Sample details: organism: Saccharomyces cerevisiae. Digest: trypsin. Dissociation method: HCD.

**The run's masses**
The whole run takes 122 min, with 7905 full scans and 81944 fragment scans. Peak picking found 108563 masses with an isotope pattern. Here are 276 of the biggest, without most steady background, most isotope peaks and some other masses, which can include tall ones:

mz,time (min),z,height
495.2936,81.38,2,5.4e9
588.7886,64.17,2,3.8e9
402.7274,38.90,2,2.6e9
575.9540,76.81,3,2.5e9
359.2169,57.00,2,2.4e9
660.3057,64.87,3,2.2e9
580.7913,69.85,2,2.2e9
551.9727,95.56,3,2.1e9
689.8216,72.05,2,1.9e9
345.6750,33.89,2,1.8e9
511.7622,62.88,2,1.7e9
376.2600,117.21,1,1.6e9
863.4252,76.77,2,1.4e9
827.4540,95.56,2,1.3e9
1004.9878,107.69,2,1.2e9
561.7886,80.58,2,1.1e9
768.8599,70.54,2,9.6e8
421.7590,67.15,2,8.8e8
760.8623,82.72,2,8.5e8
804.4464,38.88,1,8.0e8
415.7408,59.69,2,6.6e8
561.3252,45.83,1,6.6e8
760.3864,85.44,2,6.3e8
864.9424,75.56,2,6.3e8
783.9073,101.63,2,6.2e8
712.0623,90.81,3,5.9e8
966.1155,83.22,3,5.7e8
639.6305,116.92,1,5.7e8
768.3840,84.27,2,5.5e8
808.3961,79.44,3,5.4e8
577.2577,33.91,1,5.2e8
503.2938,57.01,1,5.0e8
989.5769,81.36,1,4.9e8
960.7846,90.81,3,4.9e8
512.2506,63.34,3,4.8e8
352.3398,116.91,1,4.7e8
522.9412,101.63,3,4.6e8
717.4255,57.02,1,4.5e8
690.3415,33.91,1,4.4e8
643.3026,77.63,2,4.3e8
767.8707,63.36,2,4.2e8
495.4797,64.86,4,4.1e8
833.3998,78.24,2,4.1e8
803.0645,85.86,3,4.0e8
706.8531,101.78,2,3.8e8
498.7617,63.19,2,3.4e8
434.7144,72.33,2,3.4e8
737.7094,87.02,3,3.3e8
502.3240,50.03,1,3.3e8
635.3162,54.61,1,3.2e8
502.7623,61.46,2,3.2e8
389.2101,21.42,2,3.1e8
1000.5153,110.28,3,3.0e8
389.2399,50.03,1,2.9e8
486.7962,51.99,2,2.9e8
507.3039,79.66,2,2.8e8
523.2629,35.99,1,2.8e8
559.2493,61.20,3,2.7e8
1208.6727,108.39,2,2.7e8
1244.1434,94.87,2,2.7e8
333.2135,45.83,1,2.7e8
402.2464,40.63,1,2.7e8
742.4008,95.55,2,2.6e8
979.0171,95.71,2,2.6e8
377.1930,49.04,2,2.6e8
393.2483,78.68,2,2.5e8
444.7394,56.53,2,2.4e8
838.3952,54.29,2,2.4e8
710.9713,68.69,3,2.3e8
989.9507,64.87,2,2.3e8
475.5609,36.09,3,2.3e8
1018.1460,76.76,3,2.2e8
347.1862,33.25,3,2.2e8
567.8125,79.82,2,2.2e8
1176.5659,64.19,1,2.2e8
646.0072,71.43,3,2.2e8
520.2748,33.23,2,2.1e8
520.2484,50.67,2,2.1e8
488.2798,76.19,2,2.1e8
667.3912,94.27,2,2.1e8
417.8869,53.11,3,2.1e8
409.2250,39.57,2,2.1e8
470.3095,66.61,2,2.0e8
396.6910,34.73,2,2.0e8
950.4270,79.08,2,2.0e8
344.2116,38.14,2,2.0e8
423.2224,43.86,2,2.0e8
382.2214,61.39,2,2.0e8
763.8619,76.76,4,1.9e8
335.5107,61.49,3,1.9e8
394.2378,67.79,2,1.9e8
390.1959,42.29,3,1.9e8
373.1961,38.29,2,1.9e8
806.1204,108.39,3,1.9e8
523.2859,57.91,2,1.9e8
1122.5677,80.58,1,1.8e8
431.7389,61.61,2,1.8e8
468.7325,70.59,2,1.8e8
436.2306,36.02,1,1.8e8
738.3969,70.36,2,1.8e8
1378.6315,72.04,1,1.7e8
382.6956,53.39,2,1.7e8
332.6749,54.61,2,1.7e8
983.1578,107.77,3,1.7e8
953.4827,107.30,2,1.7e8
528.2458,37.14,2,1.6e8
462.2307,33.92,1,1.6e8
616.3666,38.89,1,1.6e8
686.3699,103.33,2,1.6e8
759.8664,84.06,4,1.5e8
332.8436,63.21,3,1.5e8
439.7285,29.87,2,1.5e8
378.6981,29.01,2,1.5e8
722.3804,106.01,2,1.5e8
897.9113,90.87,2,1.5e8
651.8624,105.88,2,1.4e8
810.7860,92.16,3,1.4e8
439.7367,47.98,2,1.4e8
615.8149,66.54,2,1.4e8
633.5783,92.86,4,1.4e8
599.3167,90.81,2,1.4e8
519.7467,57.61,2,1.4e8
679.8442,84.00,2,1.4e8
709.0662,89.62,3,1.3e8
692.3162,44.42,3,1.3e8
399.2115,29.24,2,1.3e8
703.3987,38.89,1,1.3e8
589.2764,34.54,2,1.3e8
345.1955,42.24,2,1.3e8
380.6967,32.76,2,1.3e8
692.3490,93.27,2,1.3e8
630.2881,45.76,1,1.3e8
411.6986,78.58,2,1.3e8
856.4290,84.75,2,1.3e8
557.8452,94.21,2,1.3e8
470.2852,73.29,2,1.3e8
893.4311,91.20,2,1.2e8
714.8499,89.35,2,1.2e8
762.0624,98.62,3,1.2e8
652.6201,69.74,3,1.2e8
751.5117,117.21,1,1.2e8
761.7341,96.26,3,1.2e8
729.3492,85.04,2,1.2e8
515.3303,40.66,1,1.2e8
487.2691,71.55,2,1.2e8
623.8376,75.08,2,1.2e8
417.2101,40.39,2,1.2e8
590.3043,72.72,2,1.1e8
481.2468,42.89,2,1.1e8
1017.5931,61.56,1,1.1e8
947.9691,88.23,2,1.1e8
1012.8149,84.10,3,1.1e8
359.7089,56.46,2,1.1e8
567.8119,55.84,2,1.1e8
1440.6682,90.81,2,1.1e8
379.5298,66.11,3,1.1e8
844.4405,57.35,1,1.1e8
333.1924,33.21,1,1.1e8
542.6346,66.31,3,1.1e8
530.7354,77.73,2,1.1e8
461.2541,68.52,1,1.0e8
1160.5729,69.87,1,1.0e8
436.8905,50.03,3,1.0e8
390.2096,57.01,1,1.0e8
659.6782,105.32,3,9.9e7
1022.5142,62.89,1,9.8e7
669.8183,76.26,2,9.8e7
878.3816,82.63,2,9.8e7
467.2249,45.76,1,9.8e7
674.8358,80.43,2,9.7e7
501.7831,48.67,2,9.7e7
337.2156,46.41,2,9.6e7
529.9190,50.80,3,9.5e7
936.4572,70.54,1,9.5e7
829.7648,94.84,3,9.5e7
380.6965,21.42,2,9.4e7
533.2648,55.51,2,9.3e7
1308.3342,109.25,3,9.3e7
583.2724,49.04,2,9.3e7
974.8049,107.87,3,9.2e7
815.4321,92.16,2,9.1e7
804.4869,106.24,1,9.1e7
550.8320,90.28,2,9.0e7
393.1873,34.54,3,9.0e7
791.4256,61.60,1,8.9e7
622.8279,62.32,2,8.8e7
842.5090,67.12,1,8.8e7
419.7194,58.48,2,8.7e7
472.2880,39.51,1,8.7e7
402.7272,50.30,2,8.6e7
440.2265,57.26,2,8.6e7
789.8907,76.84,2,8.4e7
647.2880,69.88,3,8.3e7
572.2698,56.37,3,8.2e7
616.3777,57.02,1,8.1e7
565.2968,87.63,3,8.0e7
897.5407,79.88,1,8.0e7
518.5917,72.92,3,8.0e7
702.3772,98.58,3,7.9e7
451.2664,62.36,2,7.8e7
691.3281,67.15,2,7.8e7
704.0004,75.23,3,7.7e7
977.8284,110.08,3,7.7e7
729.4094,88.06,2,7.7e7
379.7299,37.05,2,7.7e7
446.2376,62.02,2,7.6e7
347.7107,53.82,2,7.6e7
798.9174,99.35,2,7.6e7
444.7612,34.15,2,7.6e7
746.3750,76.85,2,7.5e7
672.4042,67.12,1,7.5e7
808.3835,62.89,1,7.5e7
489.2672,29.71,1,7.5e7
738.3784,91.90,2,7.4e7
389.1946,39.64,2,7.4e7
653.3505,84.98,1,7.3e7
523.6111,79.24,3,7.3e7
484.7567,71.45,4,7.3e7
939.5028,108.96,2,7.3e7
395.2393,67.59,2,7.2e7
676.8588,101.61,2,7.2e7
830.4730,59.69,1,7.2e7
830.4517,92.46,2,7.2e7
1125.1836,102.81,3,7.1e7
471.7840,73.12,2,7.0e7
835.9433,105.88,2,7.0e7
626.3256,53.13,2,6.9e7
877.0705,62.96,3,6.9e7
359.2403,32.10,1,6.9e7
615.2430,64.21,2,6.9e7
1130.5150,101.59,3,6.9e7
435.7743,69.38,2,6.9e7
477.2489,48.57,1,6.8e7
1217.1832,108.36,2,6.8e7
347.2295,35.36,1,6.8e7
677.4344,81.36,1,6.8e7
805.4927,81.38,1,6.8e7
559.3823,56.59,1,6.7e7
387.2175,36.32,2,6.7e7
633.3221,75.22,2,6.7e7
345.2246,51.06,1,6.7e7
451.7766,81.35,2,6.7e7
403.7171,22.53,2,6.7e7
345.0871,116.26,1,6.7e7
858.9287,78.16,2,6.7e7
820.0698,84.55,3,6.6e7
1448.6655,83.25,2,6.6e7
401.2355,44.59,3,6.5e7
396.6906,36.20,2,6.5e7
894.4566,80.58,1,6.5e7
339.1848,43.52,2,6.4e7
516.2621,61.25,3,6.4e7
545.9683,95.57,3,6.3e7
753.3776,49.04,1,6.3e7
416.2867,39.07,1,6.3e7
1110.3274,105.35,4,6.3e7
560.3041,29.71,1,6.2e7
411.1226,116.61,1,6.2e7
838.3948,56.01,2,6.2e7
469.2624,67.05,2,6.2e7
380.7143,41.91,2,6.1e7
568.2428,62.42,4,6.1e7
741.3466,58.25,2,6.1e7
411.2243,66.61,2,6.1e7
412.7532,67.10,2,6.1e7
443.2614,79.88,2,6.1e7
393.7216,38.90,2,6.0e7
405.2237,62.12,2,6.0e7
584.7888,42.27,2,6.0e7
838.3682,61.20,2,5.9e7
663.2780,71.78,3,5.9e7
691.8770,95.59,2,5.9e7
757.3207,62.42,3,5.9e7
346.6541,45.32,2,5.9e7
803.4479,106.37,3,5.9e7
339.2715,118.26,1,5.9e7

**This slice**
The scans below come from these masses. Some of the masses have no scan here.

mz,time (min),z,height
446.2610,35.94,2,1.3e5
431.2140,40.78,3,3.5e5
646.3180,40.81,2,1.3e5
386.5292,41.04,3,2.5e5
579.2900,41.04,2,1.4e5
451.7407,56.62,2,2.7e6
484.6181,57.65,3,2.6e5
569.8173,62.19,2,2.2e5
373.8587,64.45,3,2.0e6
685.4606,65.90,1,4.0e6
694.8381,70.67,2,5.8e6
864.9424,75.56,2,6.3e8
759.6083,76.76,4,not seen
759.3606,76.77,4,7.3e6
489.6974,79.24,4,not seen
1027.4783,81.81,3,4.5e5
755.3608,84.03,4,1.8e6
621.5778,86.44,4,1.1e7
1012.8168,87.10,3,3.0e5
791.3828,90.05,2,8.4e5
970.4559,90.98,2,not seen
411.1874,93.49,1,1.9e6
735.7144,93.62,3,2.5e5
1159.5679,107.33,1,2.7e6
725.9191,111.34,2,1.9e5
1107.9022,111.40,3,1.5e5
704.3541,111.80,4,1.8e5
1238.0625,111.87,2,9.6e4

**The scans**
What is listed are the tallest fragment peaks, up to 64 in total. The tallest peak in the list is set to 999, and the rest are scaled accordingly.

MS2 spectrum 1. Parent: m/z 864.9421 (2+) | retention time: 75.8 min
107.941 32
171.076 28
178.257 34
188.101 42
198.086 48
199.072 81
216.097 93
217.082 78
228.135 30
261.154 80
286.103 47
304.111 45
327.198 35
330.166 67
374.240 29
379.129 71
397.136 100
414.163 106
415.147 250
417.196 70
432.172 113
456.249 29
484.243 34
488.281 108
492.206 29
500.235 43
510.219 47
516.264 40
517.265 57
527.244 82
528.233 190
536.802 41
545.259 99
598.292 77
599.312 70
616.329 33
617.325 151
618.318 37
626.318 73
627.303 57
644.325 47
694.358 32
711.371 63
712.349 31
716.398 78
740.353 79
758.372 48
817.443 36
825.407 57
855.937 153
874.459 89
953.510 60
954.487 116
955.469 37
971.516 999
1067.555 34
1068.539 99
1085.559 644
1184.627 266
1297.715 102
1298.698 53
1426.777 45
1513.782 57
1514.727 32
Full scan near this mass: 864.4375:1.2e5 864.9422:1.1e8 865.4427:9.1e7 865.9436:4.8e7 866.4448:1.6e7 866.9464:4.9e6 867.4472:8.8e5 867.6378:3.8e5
Interpreted peaks:
  261.154 y2 +NK
  374.240 y3 +L
  488.281 y4 +N
  617.325 y5 +E
  716.398 y6 +V
  817.443 y7 +T
  874.459 y8 +G
  971.516 y9 +P
  1085.559 y10 +N
  1184.627 y11 +V
  1297.715 y12 +L
  1426.777 y13 +E
  1513.782 y14 +S
  216.097 b2 +QS
  432.172 b4 +SE
  545.259 b5 +L
  644.325 b6 +V
  758.372 b7 +N
  599.312 y5-H2O
  953.510 y9-H2O
  954.487 y9-NH3
  1067.555 y10-H2O
  1068.539 y10-NH3
  198.086 b2-H2O
  199.072 b2-NH3
  286.103 b3-NH3
  414.163 b4-H2O
  415.147 b4-NH3
  527.244 b5-H2O
  528.233 b5-NH3
  626.318 b6-H2O
  627.303 b6-NH3
  740.353 b7-H2O
  188.101 a2
  517.265 a5
  616.329 a6
  855.937 precursor-H2O 2+
  217.082 SE internal
  228.135 NL internal
  330.166 SEL internal
  417.196 SSEL internal
  456.249 ELVN internal
  484.243 PGTVE internal
Peptide call: QSSELVNPGTVENLNK
Confidence: 75%
Competing matches: something unlisted - 25%

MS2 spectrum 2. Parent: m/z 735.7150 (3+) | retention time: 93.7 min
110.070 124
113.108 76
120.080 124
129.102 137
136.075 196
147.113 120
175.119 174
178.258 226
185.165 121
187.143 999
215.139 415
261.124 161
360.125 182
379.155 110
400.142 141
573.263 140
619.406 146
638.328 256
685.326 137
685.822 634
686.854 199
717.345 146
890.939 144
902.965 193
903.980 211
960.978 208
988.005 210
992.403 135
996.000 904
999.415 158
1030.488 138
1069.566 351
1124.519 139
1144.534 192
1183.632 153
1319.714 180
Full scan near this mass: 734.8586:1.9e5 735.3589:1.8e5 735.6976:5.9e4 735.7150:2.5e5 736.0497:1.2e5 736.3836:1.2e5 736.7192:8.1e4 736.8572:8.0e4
Interpreted peaks:
  175.119 y1 +R
  1069.566 y9
  1319.714 y11 +HL
  902.965 y16 2+
  996.000 y18 2+ +AD
  215.139 b2 +TI
  187.143 a2
  110.070 imm. H
  120.080 imm. F
  136.075 imm. Y
Peptide call: TIADGAQTQHLGEYTFAIIR
Confidence: 90%
Competing matches: none

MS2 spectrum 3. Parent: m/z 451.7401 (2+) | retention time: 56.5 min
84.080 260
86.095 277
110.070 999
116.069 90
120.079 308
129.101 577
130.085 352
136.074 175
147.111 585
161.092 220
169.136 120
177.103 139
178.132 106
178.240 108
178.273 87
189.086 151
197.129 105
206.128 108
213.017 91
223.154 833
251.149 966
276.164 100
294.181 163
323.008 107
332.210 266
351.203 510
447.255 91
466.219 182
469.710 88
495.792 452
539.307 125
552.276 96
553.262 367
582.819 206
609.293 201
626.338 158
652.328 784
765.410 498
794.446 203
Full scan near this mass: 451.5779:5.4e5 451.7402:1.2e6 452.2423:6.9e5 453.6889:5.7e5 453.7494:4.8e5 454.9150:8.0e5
Interpreted peaks:
  147.111 y1 +K
  294.181 y2 +F
  351.203 y3 +G
  553.262 y5 +SN(deam)
  652.328 y6 +V
  765.410 y7 +L
  251.149 b2 +HL
  552.276 b5 +VSN(deam)
  609.293 b6 +G
  129.101 y1-H2O
  130.085 y1-NH3
  332.210 b3-H2O
  223.154 a2
  84.080 imm. K-NH3
  86.095 imm. L/I
  110.070 imm. H
  120.079 imm. F
Peptide call: HLVSN(deam)GFK
Confidence: 99%
Competing matches: none

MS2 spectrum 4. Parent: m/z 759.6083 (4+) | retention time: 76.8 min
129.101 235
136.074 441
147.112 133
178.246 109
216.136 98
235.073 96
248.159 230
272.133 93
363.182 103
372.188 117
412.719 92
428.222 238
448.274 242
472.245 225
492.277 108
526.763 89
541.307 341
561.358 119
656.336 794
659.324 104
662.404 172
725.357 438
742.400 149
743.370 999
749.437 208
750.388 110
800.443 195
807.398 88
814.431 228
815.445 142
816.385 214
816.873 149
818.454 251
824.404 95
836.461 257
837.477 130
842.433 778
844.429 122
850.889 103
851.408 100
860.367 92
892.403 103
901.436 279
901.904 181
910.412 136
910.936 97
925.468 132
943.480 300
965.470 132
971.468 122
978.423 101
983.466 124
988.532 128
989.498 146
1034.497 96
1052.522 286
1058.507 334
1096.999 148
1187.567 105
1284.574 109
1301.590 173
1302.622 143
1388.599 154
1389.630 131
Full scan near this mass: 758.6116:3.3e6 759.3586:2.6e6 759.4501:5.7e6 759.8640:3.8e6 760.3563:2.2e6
Interpreted peaks: none made
Peptide call: unknown

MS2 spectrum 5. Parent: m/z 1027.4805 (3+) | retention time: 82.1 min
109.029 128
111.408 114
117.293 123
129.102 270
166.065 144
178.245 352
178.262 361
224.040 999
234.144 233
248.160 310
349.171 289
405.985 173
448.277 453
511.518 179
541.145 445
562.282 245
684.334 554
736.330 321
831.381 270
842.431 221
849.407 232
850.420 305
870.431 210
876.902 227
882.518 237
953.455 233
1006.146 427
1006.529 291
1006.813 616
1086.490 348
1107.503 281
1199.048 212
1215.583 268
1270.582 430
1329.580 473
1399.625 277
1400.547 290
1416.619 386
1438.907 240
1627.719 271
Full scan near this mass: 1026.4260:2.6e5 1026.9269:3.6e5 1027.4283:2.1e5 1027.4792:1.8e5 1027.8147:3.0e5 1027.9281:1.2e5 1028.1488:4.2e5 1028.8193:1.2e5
Interpreted peaks: none made
Peptide call: none found

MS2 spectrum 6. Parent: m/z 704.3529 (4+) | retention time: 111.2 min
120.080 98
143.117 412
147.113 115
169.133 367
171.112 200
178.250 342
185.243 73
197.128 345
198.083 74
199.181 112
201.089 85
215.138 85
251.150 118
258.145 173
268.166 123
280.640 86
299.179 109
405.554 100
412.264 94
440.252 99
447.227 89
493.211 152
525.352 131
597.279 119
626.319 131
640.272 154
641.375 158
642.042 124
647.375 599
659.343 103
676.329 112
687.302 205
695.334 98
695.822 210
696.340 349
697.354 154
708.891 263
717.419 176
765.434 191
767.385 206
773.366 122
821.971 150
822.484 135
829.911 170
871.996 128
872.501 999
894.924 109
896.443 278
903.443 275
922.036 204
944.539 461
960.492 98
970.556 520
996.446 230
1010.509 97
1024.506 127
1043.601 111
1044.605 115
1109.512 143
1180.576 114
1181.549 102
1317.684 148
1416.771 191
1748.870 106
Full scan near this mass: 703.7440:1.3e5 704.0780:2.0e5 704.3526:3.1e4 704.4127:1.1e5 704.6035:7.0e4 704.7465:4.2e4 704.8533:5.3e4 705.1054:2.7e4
Interpreted peaks:
  447.227 y4
  996.446 y8
  1109.512 y9 +I
  1180.576 y10 +A
  773.366 y13 2+ +DIH
  829.911 y14 2+ +L
  903.443 y15 2+ +F
  1024.506 y17 2+ +EL
  251.150 b2 +HL
  597.279 b5 +NMT
  696.340 b6 +V
  767.385 b7 +A
  896.443 b8 +E
  687.302 y6-NH3
  894.924 y15-NH3 2+
  120.080 imm. F
Peptide call: HLNMTVAELFLDIHAIYEEQQGSR
Confidence: 99%
Competing matches: none

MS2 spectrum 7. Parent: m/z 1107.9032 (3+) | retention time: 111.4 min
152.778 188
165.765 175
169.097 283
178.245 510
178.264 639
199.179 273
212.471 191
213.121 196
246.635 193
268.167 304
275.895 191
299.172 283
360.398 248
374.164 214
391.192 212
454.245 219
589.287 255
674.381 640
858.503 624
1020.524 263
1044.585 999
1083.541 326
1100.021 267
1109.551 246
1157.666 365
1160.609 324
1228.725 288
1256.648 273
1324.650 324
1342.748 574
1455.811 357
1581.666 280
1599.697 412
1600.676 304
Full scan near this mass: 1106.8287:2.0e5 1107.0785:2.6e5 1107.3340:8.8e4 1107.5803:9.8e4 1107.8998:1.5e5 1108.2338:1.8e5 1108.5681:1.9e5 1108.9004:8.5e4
Interpreted peaks:
  391.192 y3 +SER
  674.381 y6 +GLI
  858.503 y8 +AL
  1044.585 y9 +W
  1157.666 y10 +I
  1342.748 y12 +NA
  1455.811 y13 +I
  1599.697 b15
  1324.650 b25 2+
  374.164 y3-NH3
  1581.666 b15-H2O
  199.179 a2
  169.097 PA internal
  268.167 PAV internal
  299.172 INA internal
Peptide call: LIGTEIMHNDDSDGTPAVINAIWALGLISER
Confidence: 90%
Competing matches: none

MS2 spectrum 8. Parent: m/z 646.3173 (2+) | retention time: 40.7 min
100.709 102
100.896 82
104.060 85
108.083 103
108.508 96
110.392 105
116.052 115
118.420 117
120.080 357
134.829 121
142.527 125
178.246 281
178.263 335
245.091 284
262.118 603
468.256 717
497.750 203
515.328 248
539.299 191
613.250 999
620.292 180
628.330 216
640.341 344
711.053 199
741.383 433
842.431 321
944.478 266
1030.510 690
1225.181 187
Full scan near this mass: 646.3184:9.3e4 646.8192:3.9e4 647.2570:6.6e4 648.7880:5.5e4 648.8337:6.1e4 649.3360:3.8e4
Interpreted peaks:
  468.256 y4
  539.299 y5 +A
  640.341 y6 +T
  741.383 y7 +T
  842.431 y8 +T
  1030.510 y10 +ST
  262.118 b2 +FN
  245.091 b2-NH3
  120.080 imm. F
Peptide call: FNSTTTTAPSHK
Confidence: 99%
Competing matches: none

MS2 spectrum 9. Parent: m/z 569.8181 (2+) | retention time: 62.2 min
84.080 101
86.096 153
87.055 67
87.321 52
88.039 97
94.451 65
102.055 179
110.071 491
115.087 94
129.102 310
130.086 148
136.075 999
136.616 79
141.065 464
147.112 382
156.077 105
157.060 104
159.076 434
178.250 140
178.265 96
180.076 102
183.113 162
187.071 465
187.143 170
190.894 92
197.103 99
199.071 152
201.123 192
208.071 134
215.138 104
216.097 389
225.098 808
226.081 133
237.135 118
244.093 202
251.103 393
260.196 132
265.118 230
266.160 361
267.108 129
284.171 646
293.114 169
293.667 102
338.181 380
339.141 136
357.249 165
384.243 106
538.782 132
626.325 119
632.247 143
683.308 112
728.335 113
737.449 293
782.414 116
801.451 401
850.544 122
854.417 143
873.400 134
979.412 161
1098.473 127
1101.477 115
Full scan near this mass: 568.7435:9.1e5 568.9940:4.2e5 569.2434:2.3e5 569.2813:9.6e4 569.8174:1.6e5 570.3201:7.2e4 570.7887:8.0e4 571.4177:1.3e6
Interpreted peaks:
  147.112 y1 +K
  260.196 y2 +I
  357.249 y3 +P
  801.451 y7
  225.098 b2 +SH
  338.181 b3 +L
  129.102 y1-H2O
  130.086 y1-NH3
  737.449 y7-CH4SO
  197.103 a2
  84.080 imm. K-NH3
  86.096 imm. L/I
  110.071 imm. H
Peptide call: SHLPM(ox)TVPIK
Confidence: 98%
Competing matches: none

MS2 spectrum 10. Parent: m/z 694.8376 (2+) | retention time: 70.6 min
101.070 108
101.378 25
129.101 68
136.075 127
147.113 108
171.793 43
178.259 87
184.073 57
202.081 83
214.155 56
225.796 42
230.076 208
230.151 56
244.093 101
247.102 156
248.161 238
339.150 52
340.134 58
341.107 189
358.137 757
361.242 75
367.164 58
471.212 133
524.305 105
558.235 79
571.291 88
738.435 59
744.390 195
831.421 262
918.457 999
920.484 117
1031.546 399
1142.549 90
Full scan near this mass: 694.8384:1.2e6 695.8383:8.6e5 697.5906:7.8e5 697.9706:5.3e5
Interpreted peaks:
  147.113 y1 +K
  248.161 y2 +T
  361.242 y3 +I
  524.305 y4 +Y
  744.390 y6 +GY
  831.421 y7 +S
  918.457 y8 +S
  1031.546 y9 +I
  230.076 b2 +ND
  358.137 b3 +Q
  471.212 b4 +I
  129.101 y1-H2O
  230.151 y2-H2O
  571.291 y10-H2O 2+
  341.107 b3-NH3
  202.081 a2
  244.093 DQ internal
  101.070 imm. Q
  136.075 imm. Y
Peptide call: NDQISSGYYITK
Confidence: 99%
Competing matches: none

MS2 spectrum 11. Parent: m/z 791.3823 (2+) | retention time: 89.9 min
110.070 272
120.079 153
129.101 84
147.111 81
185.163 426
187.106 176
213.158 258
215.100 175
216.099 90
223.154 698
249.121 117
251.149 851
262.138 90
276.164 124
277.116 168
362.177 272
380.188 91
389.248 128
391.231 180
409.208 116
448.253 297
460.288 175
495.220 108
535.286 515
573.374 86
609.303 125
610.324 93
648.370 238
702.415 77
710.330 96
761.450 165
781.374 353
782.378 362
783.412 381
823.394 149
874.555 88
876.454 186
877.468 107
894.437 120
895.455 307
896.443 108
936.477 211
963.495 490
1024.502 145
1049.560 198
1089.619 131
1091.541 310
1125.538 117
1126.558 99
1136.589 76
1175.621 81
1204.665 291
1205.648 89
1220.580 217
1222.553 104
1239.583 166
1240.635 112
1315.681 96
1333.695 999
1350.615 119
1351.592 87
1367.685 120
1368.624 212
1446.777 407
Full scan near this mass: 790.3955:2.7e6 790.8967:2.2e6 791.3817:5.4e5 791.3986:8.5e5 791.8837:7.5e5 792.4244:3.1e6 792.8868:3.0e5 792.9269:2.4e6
Interpreted peaks:
  276.164 y2 +TR
  389.248 y3 +L
  460.288 y4 +A
  573.374 y5 +L
  702.415 y6 +E
  876.454 y7 +C[+71.0371]
  963.495 y8 +S
  1091.541 y9 +Q
  1220.580 y10 +E
  1367.685 y11 +F
  215.100 b2 +DV
  362.177 b3 +F
  1350.615 y11-NH3
  187.106 a2
  782.378 precursor-H2O 2+
  120.079 imm. F
Peptide call: DVFEQSC[+71.0371]ELALTR
Confidence: 90%
Competing matches: none

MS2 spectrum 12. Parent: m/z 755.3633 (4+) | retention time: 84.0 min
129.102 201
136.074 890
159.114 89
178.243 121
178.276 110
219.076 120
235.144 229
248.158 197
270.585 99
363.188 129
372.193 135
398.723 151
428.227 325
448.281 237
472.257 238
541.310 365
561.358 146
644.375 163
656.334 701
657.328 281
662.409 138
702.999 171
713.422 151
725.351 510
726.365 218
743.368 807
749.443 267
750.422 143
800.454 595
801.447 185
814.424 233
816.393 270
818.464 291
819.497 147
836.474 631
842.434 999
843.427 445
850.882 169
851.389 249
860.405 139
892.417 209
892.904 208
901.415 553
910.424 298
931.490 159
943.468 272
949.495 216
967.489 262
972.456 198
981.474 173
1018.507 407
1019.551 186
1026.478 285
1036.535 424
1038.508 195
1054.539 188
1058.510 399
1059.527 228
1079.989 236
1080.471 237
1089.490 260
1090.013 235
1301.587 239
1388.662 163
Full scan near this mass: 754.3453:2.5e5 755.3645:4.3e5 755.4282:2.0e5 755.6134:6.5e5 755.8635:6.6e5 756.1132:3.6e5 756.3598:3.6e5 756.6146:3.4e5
Interpreted peaks:
  248.158 y2 +TK
  448.281 y4 +SL
  561.358 y5 +L
  662.409 y6 +T
  749.443 y7 +S
  836.474 y8 +S
  1054.539 y10 +SM
  428.227 b4
  541.310 b5 +L
  656.334 b6 +D
  743.368 b7 +S
  372.193 b7 2+
  842.434 b8 +V
  943.468 b9 +T
  1058.510 b10 +D
  1301.587 b12 +QD
  816.393 b15 2+ +SKD
  850.882 b16 2+ +S(-h2o)
  901.415 b17 2+ +T
  1026.478 b19 2+ +YS
  129.102 y1-H2O
  818.464 y8-H2O
  949.495 y9-H2O
  1036.535 y10-H2O
  972.456 y18-NH3 2+
  1079.989 y20-H2O 2+
  1080.471 y20-NH3 2+
  725.351 b7-H2O
  363.188 b7-H2O 2+
  892.417 b17-H2O 2+
  892.904 b17-NH3 2+
  136.074 imm. Y
  851.389 b16 2+ isotope
Peptide call: RDGVLDSVTDQDSKDS(-h2o)TYSMSSTLSLTK
Confidence: 25%
Competing matches: RDGVLDSVTDQDSKD(-h2o)STYSMSSTLSLTK - 15%; RDGVLDSVTDQDSKDSTYS(-h2o)MSSTLSLTK - 15%; RDGVLDSVTDQDS(-h2o)KDSTYSMSSTLSLTK - 10%; something unlisted - 35%

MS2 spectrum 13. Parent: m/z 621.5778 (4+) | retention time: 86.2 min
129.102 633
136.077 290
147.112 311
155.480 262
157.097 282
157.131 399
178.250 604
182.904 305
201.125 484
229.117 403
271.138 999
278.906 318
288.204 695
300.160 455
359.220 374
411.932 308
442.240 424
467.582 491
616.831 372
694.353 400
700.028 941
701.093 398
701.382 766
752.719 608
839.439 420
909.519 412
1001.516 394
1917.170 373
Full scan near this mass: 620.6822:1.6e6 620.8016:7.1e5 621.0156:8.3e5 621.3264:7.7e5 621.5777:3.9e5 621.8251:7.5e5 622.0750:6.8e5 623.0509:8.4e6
Interpreted peaks: none made
Peptide call: no confident match

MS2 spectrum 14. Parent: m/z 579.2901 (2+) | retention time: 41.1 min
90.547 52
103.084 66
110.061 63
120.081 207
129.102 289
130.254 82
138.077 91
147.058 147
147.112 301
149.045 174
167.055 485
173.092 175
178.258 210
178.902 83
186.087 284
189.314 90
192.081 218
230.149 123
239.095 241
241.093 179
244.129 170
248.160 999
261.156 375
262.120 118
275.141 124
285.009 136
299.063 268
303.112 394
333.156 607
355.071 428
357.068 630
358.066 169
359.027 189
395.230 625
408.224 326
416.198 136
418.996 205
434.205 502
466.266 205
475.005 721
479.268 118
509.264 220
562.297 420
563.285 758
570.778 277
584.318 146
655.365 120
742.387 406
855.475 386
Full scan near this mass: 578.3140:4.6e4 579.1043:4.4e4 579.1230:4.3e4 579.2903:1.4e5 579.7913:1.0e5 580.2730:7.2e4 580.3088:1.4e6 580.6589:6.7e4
Interpreted peaks:
  147.112 y1 +K
  584.318 y5
  655.365 y6 +A
  742.387 y7 +S
  855.475 y8 +I
  303.112 b2 +C[+71.0371]Q
  416.198 b3 +I
  129.102 y1-H2O
  147.058 a1
  570.778 precursor-NH3 2+
Peptide call: C[+71.0371]QISAHSNVK
Confidence: 85%
Competing matches: something unlisted - 15%

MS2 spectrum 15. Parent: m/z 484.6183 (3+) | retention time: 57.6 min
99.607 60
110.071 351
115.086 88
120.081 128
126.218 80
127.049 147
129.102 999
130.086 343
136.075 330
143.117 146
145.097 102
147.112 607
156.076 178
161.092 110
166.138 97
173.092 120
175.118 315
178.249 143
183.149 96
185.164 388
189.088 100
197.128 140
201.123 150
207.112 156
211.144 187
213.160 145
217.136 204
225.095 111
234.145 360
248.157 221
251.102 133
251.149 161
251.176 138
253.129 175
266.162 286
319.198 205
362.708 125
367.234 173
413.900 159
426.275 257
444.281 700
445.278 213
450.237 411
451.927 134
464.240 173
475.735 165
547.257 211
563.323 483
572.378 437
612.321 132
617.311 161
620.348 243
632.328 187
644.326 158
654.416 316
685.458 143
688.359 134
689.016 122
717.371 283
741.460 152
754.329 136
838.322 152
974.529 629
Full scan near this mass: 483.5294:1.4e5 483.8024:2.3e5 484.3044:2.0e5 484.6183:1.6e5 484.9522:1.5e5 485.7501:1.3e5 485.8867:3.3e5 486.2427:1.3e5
Interpreted peaks:
  147.112 y1 +K
  248.157 y2 +T
  319.198 y3 +A
  450.237 y4 +M
  563.323 y5 +I
  974.529 y9
  620.348 y11 2+ +HK
  413.900 y11 3+
  213.160 b2 +VL
  129.102 y1-H2O
  130.086 y1-NH3
  185.164 a2
  110.071 imm. H
Peptide call: VLHKPTNVIMATK
Confidence: 99%
Competing matches: none

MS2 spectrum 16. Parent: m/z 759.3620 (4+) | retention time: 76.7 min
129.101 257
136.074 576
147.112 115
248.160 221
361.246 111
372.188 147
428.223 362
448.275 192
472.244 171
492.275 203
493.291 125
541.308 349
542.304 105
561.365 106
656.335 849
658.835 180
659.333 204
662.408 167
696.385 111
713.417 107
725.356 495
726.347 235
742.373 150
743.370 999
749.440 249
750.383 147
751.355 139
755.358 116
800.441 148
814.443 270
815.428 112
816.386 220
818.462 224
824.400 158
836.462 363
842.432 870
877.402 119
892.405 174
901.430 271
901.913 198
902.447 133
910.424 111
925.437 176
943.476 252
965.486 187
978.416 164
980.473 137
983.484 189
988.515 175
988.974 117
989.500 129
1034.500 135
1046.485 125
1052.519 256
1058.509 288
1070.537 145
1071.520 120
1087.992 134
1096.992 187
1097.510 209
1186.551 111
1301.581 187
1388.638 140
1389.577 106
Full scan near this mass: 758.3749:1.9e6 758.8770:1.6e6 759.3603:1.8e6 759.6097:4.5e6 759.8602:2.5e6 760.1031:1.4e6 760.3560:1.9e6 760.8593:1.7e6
Interpreted peaks: none made
Peptide call: no confident match

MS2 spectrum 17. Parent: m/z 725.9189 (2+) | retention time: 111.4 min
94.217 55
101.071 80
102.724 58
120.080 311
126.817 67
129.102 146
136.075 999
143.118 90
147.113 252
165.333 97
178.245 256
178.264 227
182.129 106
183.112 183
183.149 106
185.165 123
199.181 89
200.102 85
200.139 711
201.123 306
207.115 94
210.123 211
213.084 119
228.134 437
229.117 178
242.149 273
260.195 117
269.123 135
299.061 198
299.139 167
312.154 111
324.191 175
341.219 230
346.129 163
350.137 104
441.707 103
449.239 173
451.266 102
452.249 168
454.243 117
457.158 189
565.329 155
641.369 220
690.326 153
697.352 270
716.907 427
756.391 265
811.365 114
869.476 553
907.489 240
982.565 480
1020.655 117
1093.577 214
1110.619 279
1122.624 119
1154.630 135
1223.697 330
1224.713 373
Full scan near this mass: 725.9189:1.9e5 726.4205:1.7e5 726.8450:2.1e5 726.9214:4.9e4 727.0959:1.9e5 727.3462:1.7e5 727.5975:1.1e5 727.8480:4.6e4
Interpreted peaks:
  147.113 y1 +K
  260.195 y2 +L
  641.369 y5 +SFF
  756.391 y6 +D
  869.476 y7 +I
  982.565 y8 +L
  1110.619 y9 +Q
  1223.697 y10 +L
  228.134 b2 +QV
  341.219 b3 +L
  129.102 y1-H2O
  210.123 b2-H2O
  324.191 b3-NH3
  451.266 b4-H2O
  452.249 b4-NH3
  565.329 b5-NH3
  101.071 a1
  200.139 a2
  716.907 precursor-H2O 2+
  201.123 ID-CO internal
  229.117 ID internal
  242.149 LQ internal
  350.137 DSF internal
  120.080 imm. F
Peptide call: QVLQLIDSFFLK
Confidence: 99%
Competing matches: none

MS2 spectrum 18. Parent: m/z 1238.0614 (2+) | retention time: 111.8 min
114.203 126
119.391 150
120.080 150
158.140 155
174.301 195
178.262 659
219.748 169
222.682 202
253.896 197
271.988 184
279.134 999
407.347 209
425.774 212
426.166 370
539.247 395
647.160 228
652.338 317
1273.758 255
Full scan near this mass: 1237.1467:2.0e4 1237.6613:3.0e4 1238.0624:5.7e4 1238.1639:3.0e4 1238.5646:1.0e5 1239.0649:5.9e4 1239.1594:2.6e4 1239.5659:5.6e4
Interpreted peaks:
  279.134 y2 +PY
  426.166 b3 +YDF
  539.247 b4 +L
  652.338 b5 +I
  120.080 imm. F
Peptide call: YDFLIVEDEPYYFLQM(ox)NPY
Confidence: 60%
Competing matches: something unlisted - 40%

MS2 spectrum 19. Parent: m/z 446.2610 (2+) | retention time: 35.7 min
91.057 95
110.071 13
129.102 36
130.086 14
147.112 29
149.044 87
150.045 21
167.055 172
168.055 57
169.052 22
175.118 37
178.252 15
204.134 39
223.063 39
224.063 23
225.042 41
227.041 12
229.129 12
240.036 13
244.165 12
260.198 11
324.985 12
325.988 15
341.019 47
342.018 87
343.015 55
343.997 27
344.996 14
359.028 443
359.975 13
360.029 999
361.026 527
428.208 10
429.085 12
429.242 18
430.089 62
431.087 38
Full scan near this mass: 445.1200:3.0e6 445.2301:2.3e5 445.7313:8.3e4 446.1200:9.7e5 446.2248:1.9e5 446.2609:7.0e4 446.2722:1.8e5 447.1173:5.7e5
Interpreted peaks: none made
Peptide call: no confident match

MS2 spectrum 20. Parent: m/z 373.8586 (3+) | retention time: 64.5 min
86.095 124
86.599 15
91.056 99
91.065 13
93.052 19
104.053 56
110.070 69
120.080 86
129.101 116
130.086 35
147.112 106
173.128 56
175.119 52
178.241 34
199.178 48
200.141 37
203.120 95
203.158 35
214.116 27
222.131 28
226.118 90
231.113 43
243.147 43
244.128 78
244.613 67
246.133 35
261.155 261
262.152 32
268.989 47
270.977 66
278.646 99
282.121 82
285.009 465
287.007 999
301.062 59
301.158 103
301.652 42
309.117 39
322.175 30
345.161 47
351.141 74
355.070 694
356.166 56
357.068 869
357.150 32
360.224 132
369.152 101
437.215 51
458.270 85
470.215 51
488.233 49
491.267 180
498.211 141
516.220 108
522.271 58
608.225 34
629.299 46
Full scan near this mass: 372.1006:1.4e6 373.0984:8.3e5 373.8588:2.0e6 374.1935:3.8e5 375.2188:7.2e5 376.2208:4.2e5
Interpreted peaks:
  147.112 y1 +K
  261.155 y2 +N
  360.224 y3 +V
  491.267 y4 +M
  246.133 y4 2+
  282.121 b3 +SGH
  369.152 b4 +S
  516.220 b5 +F
  629.299 b6 +I
  129.101 y1-H2O
  130.086 y1-NH3
  243.147 y2-H2O
  244.128 y2-NH3
  351.141 b4-H2O
  498.211 b5-H2O
  345.161 MVN internal
  86.095 imm. L/I
  104.053 imm. M
  110.070 imm. H
  120.080 imm. F
Peptide call: SGHSFIMVNK
Confidence: 99%
Competing matches: none

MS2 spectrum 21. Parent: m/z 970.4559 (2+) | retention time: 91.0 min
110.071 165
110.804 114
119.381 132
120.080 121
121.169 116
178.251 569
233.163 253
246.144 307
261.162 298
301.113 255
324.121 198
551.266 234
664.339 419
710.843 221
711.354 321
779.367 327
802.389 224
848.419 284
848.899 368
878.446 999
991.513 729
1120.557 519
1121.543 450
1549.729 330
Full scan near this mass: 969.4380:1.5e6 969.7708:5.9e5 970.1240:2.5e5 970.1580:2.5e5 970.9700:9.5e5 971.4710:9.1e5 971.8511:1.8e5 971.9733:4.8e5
Interpreted peaks: none made
Peptide call: unknown

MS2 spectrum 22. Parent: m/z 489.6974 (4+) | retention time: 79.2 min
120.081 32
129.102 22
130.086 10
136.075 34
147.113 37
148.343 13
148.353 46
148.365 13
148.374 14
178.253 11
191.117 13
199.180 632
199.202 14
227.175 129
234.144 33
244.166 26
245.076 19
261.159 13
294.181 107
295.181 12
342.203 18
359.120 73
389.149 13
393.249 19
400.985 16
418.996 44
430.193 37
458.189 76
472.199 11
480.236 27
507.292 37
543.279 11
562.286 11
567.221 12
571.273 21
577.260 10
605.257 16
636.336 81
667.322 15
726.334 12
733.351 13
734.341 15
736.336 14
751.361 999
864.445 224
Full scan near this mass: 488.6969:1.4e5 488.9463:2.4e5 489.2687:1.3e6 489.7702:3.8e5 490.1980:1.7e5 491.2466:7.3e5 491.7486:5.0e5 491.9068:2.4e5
Interpreted peaks: none made
Peptide call: no peptide assigned
Part of the spectrum fits: LIDENVFK [z=2] - y1 147.113, b2 227.175, y2 294.181, b3 342.203, y3 393.249, y4 507.292, y5 636.336, y6 751.361, y7 864.445

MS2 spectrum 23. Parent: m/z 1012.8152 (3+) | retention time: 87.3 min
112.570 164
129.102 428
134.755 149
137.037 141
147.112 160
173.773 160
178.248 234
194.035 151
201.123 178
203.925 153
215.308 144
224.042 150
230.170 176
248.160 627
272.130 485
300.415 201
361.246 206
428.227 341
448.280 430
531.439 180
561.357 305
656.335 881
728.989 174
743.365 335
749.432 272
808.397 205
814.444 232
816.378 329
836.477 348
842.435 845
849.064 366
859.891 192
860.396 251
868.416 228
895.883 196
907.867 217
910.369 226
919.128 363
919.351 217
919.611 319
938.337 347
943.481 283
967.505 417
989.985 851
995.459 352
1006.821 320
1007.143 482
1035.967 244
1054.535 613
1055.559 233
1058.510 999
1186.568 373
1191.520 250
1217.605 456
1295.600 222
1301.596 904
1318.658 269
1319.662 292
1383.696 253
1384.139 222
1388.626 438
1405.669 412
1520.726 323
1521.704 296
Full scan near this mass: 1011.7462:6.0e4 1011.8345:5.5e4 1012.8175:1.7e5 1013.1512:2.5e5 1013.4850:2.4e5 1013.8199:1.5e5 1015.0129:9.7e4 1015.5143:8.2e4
Interpreted peaks:
  147.112 y1 +K
  248.160 y2 +T
  361.246 y3 +L
  448.280 y4 +S
  561.357 y5 +L
  749.432 y7 +ST
  836.477 y8 +S
  967.505 y9 +M
  1054.535 y10 +S
  1217.605 y11 +Y
  1318.658 y12 +T
  1405.669 y13 +S
  1520.726 y14 +D
  868.416 y16 2+ +SK
  989.985 y18 2+ +QD
  428.227 b4
  656.335 b6 +LD
  743.365 b7 +S
  842.435 b8 +V
  943.481 b9 +T
  1058.510 b10 +D
  1186.568 b11 +Q
  1301.596 b12 +D
  1388.626 b13 +S
  816.378 b15 2+ +KD
  859.891 b16 2+ +S
  129.102 y1-H2O
  814.444 a8
  1006.821 precursor-H2O 3+
  1007.143 precursor-NH3 3+
  201.123 VT internal
  860.396 b16 2+ isotope
  1319.662 y12 isotope
Peptide call: RDGVLDSVTDQDSKDSTYSMSSTLSLTK
Confidence: 99%
Competing matches: none

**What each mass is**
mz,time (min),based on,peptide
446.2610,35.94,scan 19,unassigned
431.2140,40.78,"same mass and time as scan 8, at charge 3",FNSTTTTAPSHK
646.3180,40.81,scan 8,FNSTTTTAPSHK
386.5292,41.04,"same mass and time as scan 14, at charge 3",C[+71.0371]QISAHSNVK
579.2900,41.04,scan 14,C[+71.0371]QISAHSNVK
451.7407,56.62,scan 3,HLVSN(deam)GFK
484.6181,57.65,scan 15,VLHKPTNVIMATK
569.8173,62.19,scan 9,SHLPM(ox)TVPIK
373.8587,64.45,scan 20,SGHSFIMVNK
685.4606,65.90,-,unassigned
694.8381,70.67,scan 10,NDQISSGYYITK
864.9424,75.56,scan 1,QSSELVNPGTVENLNK (uncertain)
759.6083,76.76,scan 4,unassigned
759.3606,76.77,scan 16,unassigned
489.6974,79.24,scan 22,unassigned
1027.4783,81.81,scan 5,unassigned
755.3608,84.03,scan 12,RDGVLDSVTDQDSKDS(-h2o)TYSMSSTLSLTK (only a guess)
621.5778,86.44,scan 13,unassigned
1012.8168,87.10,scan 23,RDGVLDSVTDQDSKDSTYSMSSTLSLTK
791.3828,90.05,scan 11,DVFEQSC[+71.0371]ELALTR
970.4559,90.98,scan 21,unassigned
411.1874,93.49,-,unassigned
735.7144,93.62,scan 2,TIADGAQTQHLGEYTFAIIR
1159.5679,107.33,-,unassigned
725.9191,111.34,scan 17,QVLQLIDSFFLK
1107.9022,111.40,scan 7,LIGTEIMHNDDSDGTPAVINAIWALGLISER
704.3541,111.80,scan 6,HLNMTVAELFLDIHAIYEEQQGSR
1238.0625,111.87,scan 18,YDFLIVEDEPYYFLQM(ox)NPY (uncertain)